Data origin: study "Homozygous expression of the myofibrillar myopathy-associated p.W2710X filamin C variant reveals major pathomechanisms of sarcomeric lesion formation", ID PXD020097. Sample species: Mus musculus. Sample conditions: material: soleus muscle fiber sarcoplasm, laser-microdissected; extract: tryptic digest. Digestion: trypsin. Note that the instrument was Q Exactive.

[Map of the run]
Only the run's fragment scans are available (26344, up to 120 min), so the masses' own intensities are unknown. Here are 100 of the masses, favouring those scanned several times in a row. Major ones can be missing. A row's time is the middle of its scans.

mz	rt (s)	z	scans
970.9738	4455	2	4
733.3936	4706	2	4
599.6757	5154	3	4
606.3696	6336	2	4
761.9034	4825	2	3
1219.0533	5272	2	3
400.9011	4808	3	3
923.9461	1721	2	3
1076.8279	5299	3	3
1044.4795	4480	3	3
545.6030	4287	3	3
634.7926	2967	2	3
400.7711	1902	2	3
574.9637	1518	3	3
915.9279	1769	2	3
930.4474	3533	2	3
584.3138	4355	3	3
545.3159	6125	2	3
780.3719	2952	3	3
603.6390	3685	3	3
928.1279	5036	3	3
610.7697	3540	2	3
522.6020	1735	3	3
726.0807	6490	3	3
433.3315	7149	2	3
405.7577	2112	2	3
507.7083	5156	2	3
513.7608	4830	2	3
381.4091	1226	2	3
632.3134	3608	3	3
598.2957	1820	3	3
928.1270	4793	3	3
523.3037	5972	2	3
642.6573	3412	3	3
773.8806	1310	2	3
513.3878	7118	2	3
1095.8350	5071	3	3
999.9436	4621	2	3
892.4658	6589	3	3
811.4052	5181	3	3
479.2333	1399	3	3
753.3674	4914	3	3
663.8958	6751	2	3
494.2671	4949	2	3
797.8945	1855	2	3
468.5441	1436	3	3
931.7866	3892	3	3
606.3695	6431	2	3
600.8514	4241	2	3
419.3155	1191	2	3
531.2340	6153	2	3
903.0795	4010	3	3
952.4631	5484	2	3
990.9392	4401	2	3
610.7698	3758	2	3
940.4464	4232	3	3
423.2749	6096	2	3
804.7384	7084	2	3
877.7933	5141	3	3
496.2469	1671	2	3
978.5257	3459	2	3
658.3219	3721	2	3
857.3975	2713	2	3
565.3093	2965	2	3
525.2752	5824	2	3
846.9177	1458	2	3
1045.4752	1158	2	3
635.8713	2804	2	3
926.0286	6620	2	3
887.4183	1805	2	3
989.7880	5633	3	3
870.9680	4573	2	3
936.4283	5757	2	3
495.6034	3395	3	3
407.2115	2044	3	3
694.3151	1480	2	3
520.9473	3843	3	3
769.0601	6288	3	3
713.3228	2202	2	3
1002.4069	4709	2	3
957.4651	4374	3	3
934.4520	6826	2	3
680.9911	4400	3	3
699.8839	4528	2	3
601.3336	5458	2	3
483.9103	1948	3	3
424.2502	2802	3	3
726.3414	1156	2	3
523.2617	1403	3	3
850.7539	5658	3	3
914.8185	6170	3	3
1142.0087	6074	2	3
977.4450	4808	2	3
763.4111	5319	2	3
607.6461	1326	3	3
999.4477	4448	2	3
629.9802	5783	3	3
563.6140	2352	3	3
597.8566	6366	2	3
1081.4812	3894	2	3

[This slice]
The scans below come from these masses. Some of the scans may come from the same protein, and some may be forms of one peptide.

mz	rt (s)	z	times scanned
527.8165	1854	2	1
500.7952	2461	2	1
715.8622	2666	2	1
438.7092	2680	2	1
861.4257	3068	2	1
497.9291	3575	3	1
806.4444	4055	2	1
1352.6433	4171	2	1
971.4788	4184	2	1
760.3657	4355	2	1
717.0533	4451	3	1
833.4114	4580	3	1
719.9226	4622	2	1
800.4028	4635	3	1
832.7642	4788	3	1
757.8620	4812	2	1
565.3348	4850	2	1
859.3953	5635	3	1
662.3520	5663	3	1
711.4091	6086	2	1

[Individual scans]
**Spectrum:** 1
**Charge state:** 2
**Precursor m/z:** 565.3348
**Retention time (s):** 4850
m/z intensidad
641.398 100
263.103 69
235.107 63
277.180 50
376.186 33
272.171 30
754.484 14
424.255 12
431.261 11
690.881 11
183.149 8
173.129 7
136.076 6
Interpreted peaks: 235.11 -> a2, 263.10 -> b2, 376.19 -> b3, 424.26 -> internal-PIGK[Formyl], 431.26 -> y4, 641.40 -> y6, 754.48 -> y7
Proposed sequence: DFLIPIGK[Formyl]AK
How sure: 0.40

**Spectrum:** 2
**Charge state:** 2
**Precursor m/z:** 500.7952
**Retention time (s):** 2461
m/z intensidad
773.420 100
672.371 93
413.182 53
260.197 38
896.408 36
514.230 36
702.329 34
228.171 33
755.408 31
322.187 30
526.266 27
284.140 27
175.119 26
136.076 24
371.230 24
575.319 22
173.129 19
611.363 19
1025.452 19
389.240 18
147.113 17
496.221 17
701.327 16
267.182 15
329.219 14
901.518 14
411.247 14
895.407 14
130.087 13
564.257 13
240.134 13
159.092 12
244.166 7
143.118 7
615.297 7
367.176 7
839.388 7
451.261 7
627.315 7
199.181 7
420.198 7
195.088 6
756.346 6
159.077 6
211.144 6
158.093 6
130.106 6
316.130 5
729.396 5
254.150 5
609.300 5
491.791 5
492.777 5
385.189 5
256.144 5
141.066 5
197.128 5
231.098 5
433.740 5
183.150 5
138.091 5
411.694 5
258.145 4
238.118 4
Interpreted peaks: 130.09 -> y1-NH3, 147.11 -> y1, 159.09 -> W immonium, 211.14 -> b2-NH3, 228.17 -> b2, 256.14 -> internal-PW-CO, 260.20 -> y2, 284.14 -> internal-PW, 316.13 -> internal-WE, 329.22 -> b3, 367.18 -> internal-TPW-H2O, 371.23 -> y3-H2O, 385.19 -> internal-TPW, 389.24 -> y3, 413.18 -> internal-PWE, 451.26 -> y7²⁺, 491.79 -> p-H2O²⁺, 514.23 -> internal-TPWE, 526.27 -> internal-PWEL, 575.32 -> y4, 672.37 -> y5, 755.41 -> y6-H2O, 773.42 -> y6, 901.52 -> y7
Proposed sequence: VKTPWELK
How sure: 0.99

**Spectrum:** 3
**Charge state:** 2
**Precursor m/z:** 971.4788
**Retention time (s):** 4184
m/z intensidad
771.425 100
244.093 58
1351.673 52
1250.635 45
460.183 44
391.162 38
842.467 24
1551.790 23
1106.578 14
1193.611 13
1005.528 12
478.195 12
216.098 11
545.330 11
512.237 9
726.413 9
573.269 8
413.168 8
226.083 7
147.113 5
Interpreted peaks: 147.11 -> y1, 216.10 -> a2, 226.08 -> b2-H2O, 244.09 -> b2, 391.16 -> b3, 413.17 -> internal-PEGE, 460.18 -> b4-H2O, 478.20 -> b4, 512.24 -> internal-PEGEV, 545.33 -> y5, 573.27 -> b5-H2O, 771.43 -> y7, 842.47 -> y8, 1005.53 -> y9, 1106.58 -> y10, 1193.61 -> y11, 1250.64 -> y12, 1351.67 -> y13, 1551.79 -> y15
Proposed sequence: NEFSITGSTYAPEGEVLK
How sure: 0.99

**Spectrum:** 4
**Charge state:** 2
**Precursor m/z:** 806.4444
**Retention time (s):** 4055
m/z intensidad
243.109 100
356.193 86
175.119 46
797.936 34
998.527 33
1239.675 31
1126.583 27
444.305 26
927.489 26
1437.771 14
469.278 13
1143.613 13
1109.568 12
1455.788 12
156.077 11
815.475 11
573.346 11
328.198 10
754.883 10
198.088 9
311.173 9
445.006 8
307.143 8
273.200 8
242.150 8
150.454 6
Interpreted peaks: 175.12 -> y1, 242.15 -> internal-QI, 243.11 -> b2, 328.20 -> a3, 356.19 -> b3, 469.28 -> b4, 797.94 -> p-NH3²⁺, 1126.58 -> y10-NH3, 1143.61 -> y10, 1239.68 -> y11-NH3, 1437.77 -> b13
Proposed sequence: [Carbamidomethyl]-GQILTKVDPNNTVR
How sure: 0.40

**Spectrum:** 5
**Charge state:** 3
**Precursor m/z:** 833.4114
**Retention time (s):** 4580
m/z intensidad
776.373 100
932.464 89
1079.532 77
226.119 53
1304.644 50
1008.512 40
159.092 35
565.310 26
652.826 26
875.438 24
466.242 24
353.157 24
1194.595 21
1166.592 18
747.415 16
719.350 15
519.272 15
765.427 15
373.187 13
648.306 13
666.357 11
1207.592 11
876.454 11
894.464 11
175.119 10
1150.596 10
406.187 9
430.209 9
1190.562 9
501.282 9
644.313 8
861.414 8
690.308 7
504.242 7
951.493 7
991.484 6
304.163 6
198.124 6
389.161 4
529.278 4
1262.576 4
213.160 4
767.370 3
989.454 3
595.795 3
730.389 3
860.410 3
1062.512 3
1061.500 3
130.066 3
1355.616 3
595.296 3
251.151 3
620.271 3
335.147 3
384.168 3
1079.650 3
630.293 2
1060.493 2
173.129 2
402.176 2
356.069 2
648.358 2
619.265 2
Interpreted peaks: 159.09 -> W immonium, 175.12 -> y1, 198.12 -> internal-PQ-CO, 213.16 -> internal-LV, 226.12 -> internal-PQ, 251.15 -> internal-HL, 335.15 -> b3-H2O, 353.16 -> b3, 373.19 -> internal-PQF, 389.16 -> y3-NH3, 406.19 -> y3, 430.21 -> internal-PQFG, 466.24 -> b4, 519.27 -> y4, 529.28 -> internal-PQFGV, 565.31 -> b5, 595.30 -> y11-H2O²⁺, 595.80 -> y11-H2O²⁺ isotope, 644.31 -> y12-NH3²⁺, 652.83 -> y12²⁺, 666.36 -> b6, 719.35 -> y6, 747.42 -> b7-H2O, 765.43 -> b7, 776.37 -> y7, 875.44 -> y8, 876.45 -> b8-H2O, 894.46 -> b8, 932.46 -> y9, 951.49 -> b9, 991.48 -> b10-NH3, 1008.51 -> b10, 1062.51 -> y10-NH3, 1079.53 -> y10, 1166.59 -> a11, 1190.56 -> y11-NH3, 1194.60 -> b11, 1207.59 -> y11, 1304.64 -> y12
Proposed sequence: TNHLVTVEGGWPQFGVGAEIC[Carbamidomethyl]AR
How sure: 0.99

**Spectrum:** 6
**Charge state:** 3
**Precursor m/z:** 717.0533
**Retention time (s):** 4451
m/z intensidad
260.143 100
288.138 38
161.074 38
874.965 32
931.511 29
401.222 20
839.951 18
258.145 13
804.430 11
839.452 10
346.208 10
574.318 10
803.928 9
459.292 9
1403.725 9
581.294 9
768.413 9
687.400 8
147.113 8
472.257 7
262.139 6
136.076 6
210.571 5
Interpreted peaks: 147.11 -> y1, 161.07 -> a1, 258.15 -> y2-NH3, 260.14 -> a2, 288.14 -> b2, 346.21 -> y3, 401.22 -> b3, 459.29 -> y4, 472.26 -> b4, 574.32 -> y5, 687.40 -> y6, 768.41 -> y14²⁺, 803.93 -> y15²⁺, 804.43 -> y15²⁺ isotope, 839.45 -> y16²⁺, 839.95 -> y16²⁺ isotope, 874.97 -> y17²⁺, 931.51 -> y18²⁺
Proposed sequence: [Carbamidomethyl]-MVLAAAGGVEHQQLLDLAQK
How sure: 0.70

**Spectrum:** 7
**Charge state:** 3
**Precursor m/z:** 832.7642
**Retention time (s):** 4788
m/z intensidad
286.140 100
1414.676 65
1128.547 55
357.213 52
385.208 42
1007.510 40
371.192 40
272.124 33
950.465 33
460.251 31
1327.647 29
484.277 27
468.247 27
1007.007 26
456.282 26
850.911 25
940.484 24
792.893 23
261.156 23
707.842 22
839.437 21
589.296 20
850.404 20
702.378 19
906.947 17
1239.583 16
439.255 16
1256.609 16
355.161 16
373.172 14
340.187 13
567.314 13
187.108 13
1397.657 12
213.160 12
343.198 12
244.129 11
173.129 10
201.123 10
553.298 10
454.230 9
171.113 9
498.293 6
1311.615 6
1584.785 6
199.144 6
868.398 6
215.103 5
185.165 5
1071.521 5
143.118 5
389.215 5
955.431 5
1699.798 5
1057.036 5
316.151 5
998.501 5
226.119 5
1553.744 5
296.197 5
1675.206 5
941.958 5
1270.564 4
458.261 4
Interpreted peaks: 143.12 -> a2, 171.11 -> b2, 173.13 -> internal-LS-CO, 185.17 -> internal-VL-CO, 187.11 -> internal-DV-CO, 199.14 -> internal-VV, 201.12 -> internal-LS, 213.16 -> internal-VL, 215.10 -> internal-DV, 244.13 -> y2-NH3, 261.16 -> y2, 272.12 -> internal-GDV, 286.14 -> b3, 316.15 -> internal-SID, 357.21 -> a4, 371.19 -> internal-GDVV, 373.17 -> internal-SIDG, 385.21 -> b4, 389.22 -> y3, 456.28 -> a5, 460.25 -> y4, 484.28 -> b5, 589.30 -> y5, 702.38 -> y6, 707.84 -> y13²⁺, 792.89 -> y15²⁺, 839.44 -> y7, 850.40 -> y16²⁺, 850.91 -> y16²⁺ isotope, 906.95 -> y17²⁺, 940.48 -> y8, 941.96 -> y18-NH3²⁺, 950.47 -> y18²⁺, 998.50 -> y19-NH3²⁺, 1007.01 -> y19²⁺, 1007.51 -> y19²⁺ isotope, 1071.52 -> y9, 1128.55 -> y10, 1239.58 -> y11-NH3, 1256.61 -> y11, 1327.65 -> y12, 1397.66 -> y13-NH3, 1414.68 -> y13, 1584.79 -> y15, 1699.80 -> y16
Proposed sequence: IGDVVLSIDGISAQGMTHLEAQNK
How sure: 0.99

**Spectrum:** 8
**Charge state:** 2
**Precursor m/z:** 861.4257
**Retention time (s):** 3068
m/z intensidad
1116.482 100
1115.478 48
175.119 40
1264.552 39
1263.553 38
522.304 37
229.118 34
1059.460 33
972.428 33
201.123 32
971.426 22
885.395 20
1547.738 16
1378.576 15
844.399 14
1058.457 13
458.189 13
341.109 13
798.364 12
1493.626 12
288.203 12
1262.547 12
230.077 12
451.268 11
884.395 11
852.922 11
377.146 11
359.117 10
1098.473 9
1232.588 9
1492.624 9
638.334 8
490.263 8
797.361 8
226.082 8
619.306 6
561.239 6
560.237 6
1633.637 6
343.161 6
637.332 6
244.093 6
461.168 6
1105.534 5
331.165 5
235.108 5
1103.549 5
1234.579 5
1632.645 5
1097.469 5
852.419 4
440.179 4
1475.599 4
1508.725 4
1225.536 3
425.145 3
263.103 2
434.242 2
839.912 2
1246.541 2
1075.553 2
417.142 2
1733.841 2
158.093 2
Interpreted peaks: 158.09 -> y1-NH3, 175.12 -> y1, 490.26 -> y4, 619.31 -> y5, 852.42 -> p-H2O²⁺, 852.92 -> p-NH3²⁺, 1075.55 -> a9, 1103.55 -> b9, 1225.54 -> y10, 1232.59 -> b10, 1508.73 -> y13, 1547.74 -> b13
Proposed sequence: [Carbamidomethyl]-RIGIFSENEEVTDR
How sure: 0.35

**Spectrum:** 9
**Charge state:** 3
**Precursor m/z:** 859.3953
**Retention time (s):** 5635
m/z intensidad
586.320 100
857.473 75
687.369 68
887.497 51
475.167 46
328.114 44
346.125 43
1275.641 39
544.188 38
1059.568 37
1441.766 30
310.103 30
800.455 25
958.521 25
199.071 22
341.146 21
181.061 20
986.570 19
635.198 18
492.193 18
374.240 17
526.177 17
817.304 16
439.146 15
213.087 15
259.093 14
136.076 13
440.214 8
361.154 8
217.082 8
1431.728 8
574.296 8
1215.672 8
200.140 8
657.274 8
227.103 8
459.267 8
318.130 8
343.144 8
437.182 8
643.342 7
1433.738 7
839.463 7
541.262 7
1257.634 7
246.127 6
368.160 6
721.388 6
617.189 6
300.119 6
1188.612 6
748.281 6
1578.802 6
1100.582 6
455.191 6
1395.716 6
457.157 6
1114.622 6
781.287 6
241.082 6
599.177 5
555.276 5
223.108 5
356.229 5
Interpreted peaks: 136.08 -> Y immonium, 199.07 -> b2-H2O, 213.09 -> internal-PD, 217.08 -> b2, 241.08 -> internal-EE-H2O, 259.09 -> internal-EE, 318.13 -> a3, 328.11 -> b3-H2O, 341.15 -> internal-PDQ, 343.14 -> internal-C[Carbamidomethyl]LS-H2O, 346.13 -> b3, 356.23 -> y3-H2O, 361.15 -> internal-C[Carbamidomethyl]LS, 368.16 -> internal-YFG, 374.24 -> y3, 440.21 -> internal-PDQV, 455.19 -> internal-SYFG, 457.16 -> b4-H2O, 475.17 -> b4, 586.32 -> y5, 617.19 -> b5-H2O, 635.20 -> b5, 687.37 -> y6, 748.28 -> b6, 800.46 -> y7, 817.30 -> b7-H2O, 839.46 -> y8-H2O, 857.47 -> y8, 958.52 -> y9, 1059.57 -> y10, 1188.61 -> y11, 1257.63 -> y12-H2O, 1275.64 -> y12, 1431.73 -> y14, 1578.80 -> y15
Proposed sequence: [Formyl]-STEEC[Carbamidomethyl]LSYFGVSETTGLTPDQVK
How sure: 0.85

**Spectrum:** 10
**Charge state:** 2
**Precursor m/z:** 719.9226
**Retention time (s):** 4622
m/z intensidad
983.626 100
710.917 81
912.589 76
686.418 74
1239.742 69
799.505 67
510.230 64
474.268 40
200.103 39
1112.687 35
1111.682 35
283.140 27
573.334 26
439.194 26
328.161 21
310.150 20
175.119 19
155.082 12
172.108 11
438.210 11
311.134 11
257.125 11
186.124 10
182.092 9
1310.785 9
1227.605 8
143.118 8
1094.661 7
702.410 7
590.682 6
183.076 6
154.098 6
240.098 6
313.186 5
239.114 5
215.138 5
Interpreted peaks: 172.11 -> a2, 175.12 -> y1, 182.09 -> b2-H2O, 183.08 -> b2-NH3, 200.10 -> b2, 239.11 -> b3-H2O, 240.10 -> b3-NH3, 257.13 -> b3, 310.15 -> b4-H2O, 311.13 -> b4-NH3, 313.19 -> internal-QAL, 328.16 -> b4, 438.21 -> b5-H2O, 439.19 -> b5-NH3, 474.27 -> y4, 510.23 -> b6-NH3, 573.33 -> y5, 686.42 -> y6, 710.92 -> p-H2O²⁺, 799.51 -> y7, 912.59 -> y8, 983.63 -> y9, 1094.66 -> y10-NH3, 1111.68 -> y10, 1112.69 -> y10 isotope, 1239.74 -> y12, 1310.79 -> y13
Proposed sequence: QAGAQALILVGLER
How sure: 0.99

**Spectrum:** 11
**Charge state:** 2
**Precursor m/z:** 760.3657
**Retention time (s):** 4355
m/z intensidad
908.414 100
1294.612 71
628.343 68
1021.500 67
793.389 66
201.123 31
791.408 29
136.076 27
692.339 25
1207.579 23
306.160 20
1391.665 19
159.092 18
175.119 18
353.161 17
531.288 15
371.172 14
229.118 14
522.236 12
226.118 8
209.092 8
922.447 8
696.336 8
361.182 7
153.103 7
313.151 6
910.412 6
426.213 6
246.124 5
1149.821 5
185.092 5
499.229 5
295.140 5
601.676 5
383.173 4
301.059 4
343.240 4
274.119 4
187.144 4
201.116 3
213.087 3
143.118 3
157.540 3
Interpreted peaks: 159.09 -> W immonium, 175.12 -> y1, 185.09 -> internal-PS, 201.12 -> internal-LS, 226.12 -> b2, 229.12 -> internal-ID, 246.12 -> internal-SW-CO, 274.12 -> internal-SW, 295.14 -> b3-H2O, 306.16 -> y2, 313.15 -> b3, 353.16 -> internal-PSW-H2O, 371.17 -> internal-PSW, 499.23 -> b4, 522.24 -> y4, 692.34 -> y6, 696.34 -> y12²⁺, 793.39 -> y7, 908.41 -> y8, 1021.50 -> y9, 1207.58 -> y10, 1294.61 -> y11, 1391.67 -> y12
Proposed sequence: [Carbamidomethyl]-APSWIDTGLSEMR
How sure: 0.75

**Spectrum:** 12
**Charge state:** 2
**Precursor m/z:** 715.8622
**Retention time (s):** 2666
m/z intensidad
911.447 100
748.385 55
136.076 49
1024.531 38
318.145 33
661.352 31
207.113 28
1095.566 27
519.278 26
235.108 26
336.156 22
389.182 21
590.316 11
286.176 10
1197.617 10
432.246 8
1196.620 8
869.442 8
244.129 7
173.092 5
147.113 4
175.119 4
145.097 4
Interpreted peaks: 136.08 -> Y immonium, 145.10 -> internal-AT-CO, 147.11 -> y1, 173.09 -> internal-AT, 207.11 -> a2, 235.11 -> b2, 244.13 -> internal-SK[Formyl], 286.18 -> internal-TAL, 318.15 -> b3-H2O, 336.16 -> b3, 389.18 -> b4-H2O, 432.25 -> y3, 519.28 -> y4, 590.32 -> y5, 661.35 -> y6, 748.39 -> y7, 911.45 -> y8, 1024.53 -> y9, 1095.57 -> y10, 1196.62 -> y11, 1197.62 -> y11 isotope
Proposed sequence: YATALYSAASK[Formyl]EK
How sure: 0.90

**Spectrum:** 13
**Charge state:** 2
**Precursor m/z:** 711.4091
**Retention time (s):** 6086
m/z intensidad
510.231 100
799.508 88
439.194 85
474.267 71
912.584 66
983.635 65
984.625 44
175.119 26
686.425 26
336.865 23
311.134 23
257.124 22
Against scan 10, this peptide measures about 17.03 Da lighter. The peaks in common include that scan's y1, y4, y6, y7, y8 and y9. Moved by the same mass: scan 10's b4 to 311.13.
Interpreted peaks: 175.12 -> y1, 257.12 -> internal-GAQ, 311.13 -> b4, 439.19 -> b5, 474.27 -> y4, 510.23 -> b6, 686.43 -> y6, 799.51 -> y7, 912.58 -> y8, 983.64 -> y9
Proposed sequence: [Gln->pyro-Glu]-QAGAQALILVGLER
How sure: 0.99

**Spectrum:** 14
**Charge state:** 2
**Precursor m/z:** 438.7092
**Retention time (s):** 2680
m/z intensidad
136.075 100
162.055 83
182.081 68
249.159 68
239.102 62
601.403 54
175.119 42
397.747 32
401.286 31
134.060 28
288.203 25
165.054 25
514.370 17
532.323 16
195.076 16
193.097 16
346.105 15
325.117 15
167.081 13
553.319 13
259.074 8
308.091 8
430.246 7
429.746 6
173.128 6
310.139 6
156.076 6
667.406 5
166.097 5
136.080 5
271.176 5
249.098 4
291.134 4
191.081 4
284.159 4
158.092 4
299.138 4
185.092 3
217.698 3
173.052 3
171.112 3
Interpreted peaks: -
Proposed sequence: no peptide assigned

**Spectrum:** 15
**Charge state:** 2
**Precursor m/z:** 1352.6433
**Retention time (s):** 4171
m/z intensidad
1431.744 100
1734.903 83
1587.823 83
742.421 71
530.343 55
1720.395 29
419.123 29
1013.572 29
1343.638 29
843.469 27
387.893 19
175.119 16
Interpreted peaks: 175.12 -> y1, 419.12 -> internal-EEC[Carbamidomethyl], 530.34 -> y4, 742.42 -> y6, 843.47 -> y7, 1013.57 -> y9, 1343.64 -> p-H2O²⁺, 1431.74 -> y13, 1587.82 -> y15, 1734.90 -> y16
Proposed sequence: STEEC[Carbamidomethyl]LSYFGVSETTGLTPDQVKR
How sure: 0.90

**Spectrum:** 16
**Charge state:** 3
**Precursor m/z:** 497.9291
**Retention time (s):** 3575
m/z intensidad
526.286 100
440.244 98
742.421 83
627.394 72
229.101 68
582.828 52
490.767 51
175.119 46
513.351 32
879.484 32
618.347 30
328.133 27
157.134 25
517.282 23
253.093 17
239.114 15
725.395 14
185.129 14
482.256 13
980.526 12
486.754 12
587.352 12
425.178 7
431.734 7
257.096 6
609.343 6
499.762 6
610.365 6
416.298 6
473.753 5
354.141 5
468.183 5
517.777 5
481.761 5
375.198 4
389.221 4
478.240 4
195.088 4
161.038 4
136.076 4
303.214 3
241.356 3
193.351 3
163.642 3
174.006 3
Interpreted peaks: -
Proposed sequence: none found

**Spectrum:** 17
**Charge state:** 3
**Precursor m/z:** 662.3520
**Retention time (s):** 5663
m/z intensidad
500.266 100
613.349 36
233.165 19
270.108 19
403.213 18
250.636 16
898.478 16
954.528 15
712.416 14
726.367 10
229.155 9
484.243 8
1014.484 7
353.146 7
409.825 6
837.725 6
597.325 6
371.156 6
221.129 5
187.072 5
Interpreted peaks: 187.07 -> internal-GE, 233.17 -> a2, 250.64 -> y4²⁺, 270.11 -> internal-PGD, 371.16 -> internal-PGDT, 403.21 -> y3, 484.24 -> internal-PGDTI, 500.27 -> y4, 597.33 -> internal-PGDTIL, 613.35 -> y5, 712.42 -> y6, 898.48 -> y8
Proposed sequence: IFPGDTILETGEVIPPMR
How sure: 0.90

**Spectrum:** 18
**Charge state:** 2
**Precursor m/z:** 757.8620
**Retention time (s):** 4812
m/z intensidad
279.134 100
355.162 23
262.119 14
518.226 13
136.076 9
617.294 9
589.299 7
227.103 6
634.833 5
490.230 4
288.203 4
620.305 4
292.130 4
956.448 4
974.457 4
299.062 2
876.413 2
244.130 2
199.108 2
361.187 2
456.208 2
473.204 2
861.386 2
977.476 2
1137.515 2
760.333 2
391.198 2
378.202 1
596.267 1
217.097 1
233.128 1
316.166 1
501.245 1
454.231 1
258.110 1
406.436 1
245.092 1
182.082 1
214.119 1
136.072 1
Interpreted peaks: 136.08 -> Y immonium, 182.08 -> y1, 199.11 -> internal-TP, 214.12 -> internal-NV, 227.10 -> internal-PE, 245.09 -> b2-NH3, 258.11 -> internal-EQ, 262.12 -> b2, 279.13 -> y2, 292.13 -> internal-QY, 355.16 -> internal-PEQ, 361.19 -> b3, 378.20 -> y3, 391.20 -> internal-QYV, 456.21 -> internal-TPEQ, 501.25 -> b5-H2O, 518.23 -> internal-PEQY, 617.29 -> internal-PEQYV, 620.31 -> b6, 956.45 -> b9-H2O, 974.46 -> b9, 1137.52 -> b10
Proposed sequence: FNVSATPEQYVPY
How sure: 0.99

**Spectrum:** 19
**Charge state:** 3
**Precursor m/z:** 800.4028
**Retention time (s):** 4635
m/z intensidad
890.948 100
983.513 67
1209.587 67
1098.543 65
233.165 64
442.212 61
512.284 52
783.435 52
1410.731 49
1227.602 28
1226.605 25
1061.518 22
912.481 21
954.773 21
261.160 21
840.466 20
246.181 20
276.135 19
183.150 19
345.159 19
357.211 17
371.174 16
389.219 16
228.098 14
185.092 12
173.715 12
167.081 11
Interpreted peaks: 233.17 -> a2, 246.18 -> y2, 261.16 -> b2, 276.14 -> internal-FQ, 345.16 -> internal-LC[Carbamidomethyl]A, 357.21 -> y3-H2O, 371.17 -> internal-PLC[Carbamidomethyl], 389.22 -> b3, 442.21 -> internal-PLC[Carbamidomethyl]A, 512.28 -> y4, 783.44 -> y7, 890.95 -> y16²⁺, 912.48 -> y8, 983.51 -> y9, 1061.52 -> y19-NH3²⁺, 1098.54 -> y10, 1226.61 -> y11, 1227.60 -> y11 isotope, 1410.73 -> y13
Proposed sequence: LFQTEPLC[Carbamidomethyl]AIQDAEGTIHEVK
How sure: 0.99

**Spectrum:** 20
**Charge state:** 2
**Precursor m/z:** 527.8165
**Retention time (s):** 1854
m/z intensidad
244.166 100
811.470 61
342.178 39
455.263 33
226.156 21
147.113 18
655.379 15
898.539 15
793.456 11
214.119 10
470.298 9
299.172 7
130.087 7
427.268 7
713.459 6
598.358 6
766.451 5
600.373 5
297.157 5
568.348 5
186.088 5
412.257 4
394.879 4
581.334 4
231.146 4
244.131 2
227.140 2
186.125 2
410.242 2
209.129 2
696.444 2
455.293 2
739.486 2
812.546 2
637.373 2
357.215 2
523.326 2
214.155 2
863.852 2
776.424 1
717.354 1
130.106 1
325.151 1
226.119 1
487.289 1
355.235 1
Interpreted peaks: 130.09 -> y1-NH3, 147.11 -> y1, 186.09 -> internal-GQ, 186.13 -> a2, 214.12 -> b2, 226.16 -> y2-H2O, 227.14 -> y2-NH3, 244.13 -> internal-KD, 244.17 -> y2, 299.17 -> internal-GQL, 325.15 -> b3-NH3, 342.18 -> b3, 355.24 -> internal-QLL, 357.22 -> internal-LKD, 412.26 -> y7-H2O²⁺, 427.27 -> a4, 455.26 -> b4, 470.30 -> internal-LLKD, 487.29 -> y4, 568.35 -> b5, 600.37 -> y5, 696.44 -> b6, 713.46 -> y6, 793.46 -> b7-H2O, 811.47 -> b7, 898.54 -> y8
Proposed sequence: [Carbamidomethyl]-VGQLLKDPK
How sure: 0.90

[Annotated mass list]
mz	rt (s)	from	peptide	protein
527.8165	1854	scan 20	[Carbamidomethyl]-VGQLLKDPK	Atp5po
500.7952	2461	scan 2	VKTPWELK	Mtatp8
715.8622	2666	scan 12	YATALYSAASK[Formyl]EK	Atp5po
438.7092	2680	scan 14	unknown	-
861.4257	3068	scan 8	[Carbamidomethyl]-RIGIFSENEEVTDR (only a guess)	Atp2a1, if the peptide is right
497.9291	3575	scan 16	unknown	-
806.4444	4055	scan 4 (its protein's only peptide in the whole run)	[Carbamidomethyl]-GQILTKVDPNNTVR (only a guess)	Mcm10, if the peptide is right (rests on one peptide)
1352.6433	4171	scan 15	STEEC[Carbamidomethyl]LSYFGVSETTGLTPDQVKR	Atp2a1
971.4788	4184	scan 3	NEFSITGSTYAPEGEVLK	Atp2a1
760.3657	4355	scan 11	[Carbamidomethyl]-APSWIDTGLSEMR (uncertain)	Cryab, if the peptide is right
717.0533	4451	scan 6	[Carbamidomethyl]-MVLAAAGGVEHQQLLDLAQK (uncertain)	Uqcrc1, if the peptide is right
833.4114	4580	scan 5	TNHLVTVEGGWPQFGVGAEIC[Carbamidomethyl]AR	Pdhb
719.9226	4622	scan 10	QAGAQALILVGLER	Col6a3
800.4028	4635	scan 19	LFQTEPLC[Carbamidomethyl]AIQDAEGTIHEVK	Xirp1
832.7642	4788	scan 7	IGDVVLSIDGISAQGMTHLEAQNK	Pdlim5 (or a close relative)
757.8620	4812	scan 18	FNVSATPEQYVPY	Ndufa12
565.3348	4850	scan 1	DFLIPIGK[Formyl]AK (only a guess)	Pdhb, if the peptide is right
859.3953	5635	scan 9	[Formyl]-STEEC[Carbamidomethyl]LSYFGVSETTGLTPDQVK	Atp2a1
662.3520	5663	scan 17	IFPGDTILETGEVIPPMR	Ndufb6
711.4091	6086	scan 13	[Gln->pyro-Glu]-QAGAQALILVGLER	Col6a3

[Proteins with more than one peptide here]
- Scans 3, 9 and 15: 3 peptides of Sarcoplasmic/endoplasmic reticulum calcium ATPase 1 (Atp2a1, Q8R429). These scans cover residues 8-31 and 380-397 of its 994 residues. Scan 8 may belong here too.
- Scans 12 and 20: 2 peptides of ATP synthase peripheral stalk subunit OSCP, mitochondrial (Atp5po, Q9DB20). These scans cover residues 41-53 and 65-73 of its 213 residues.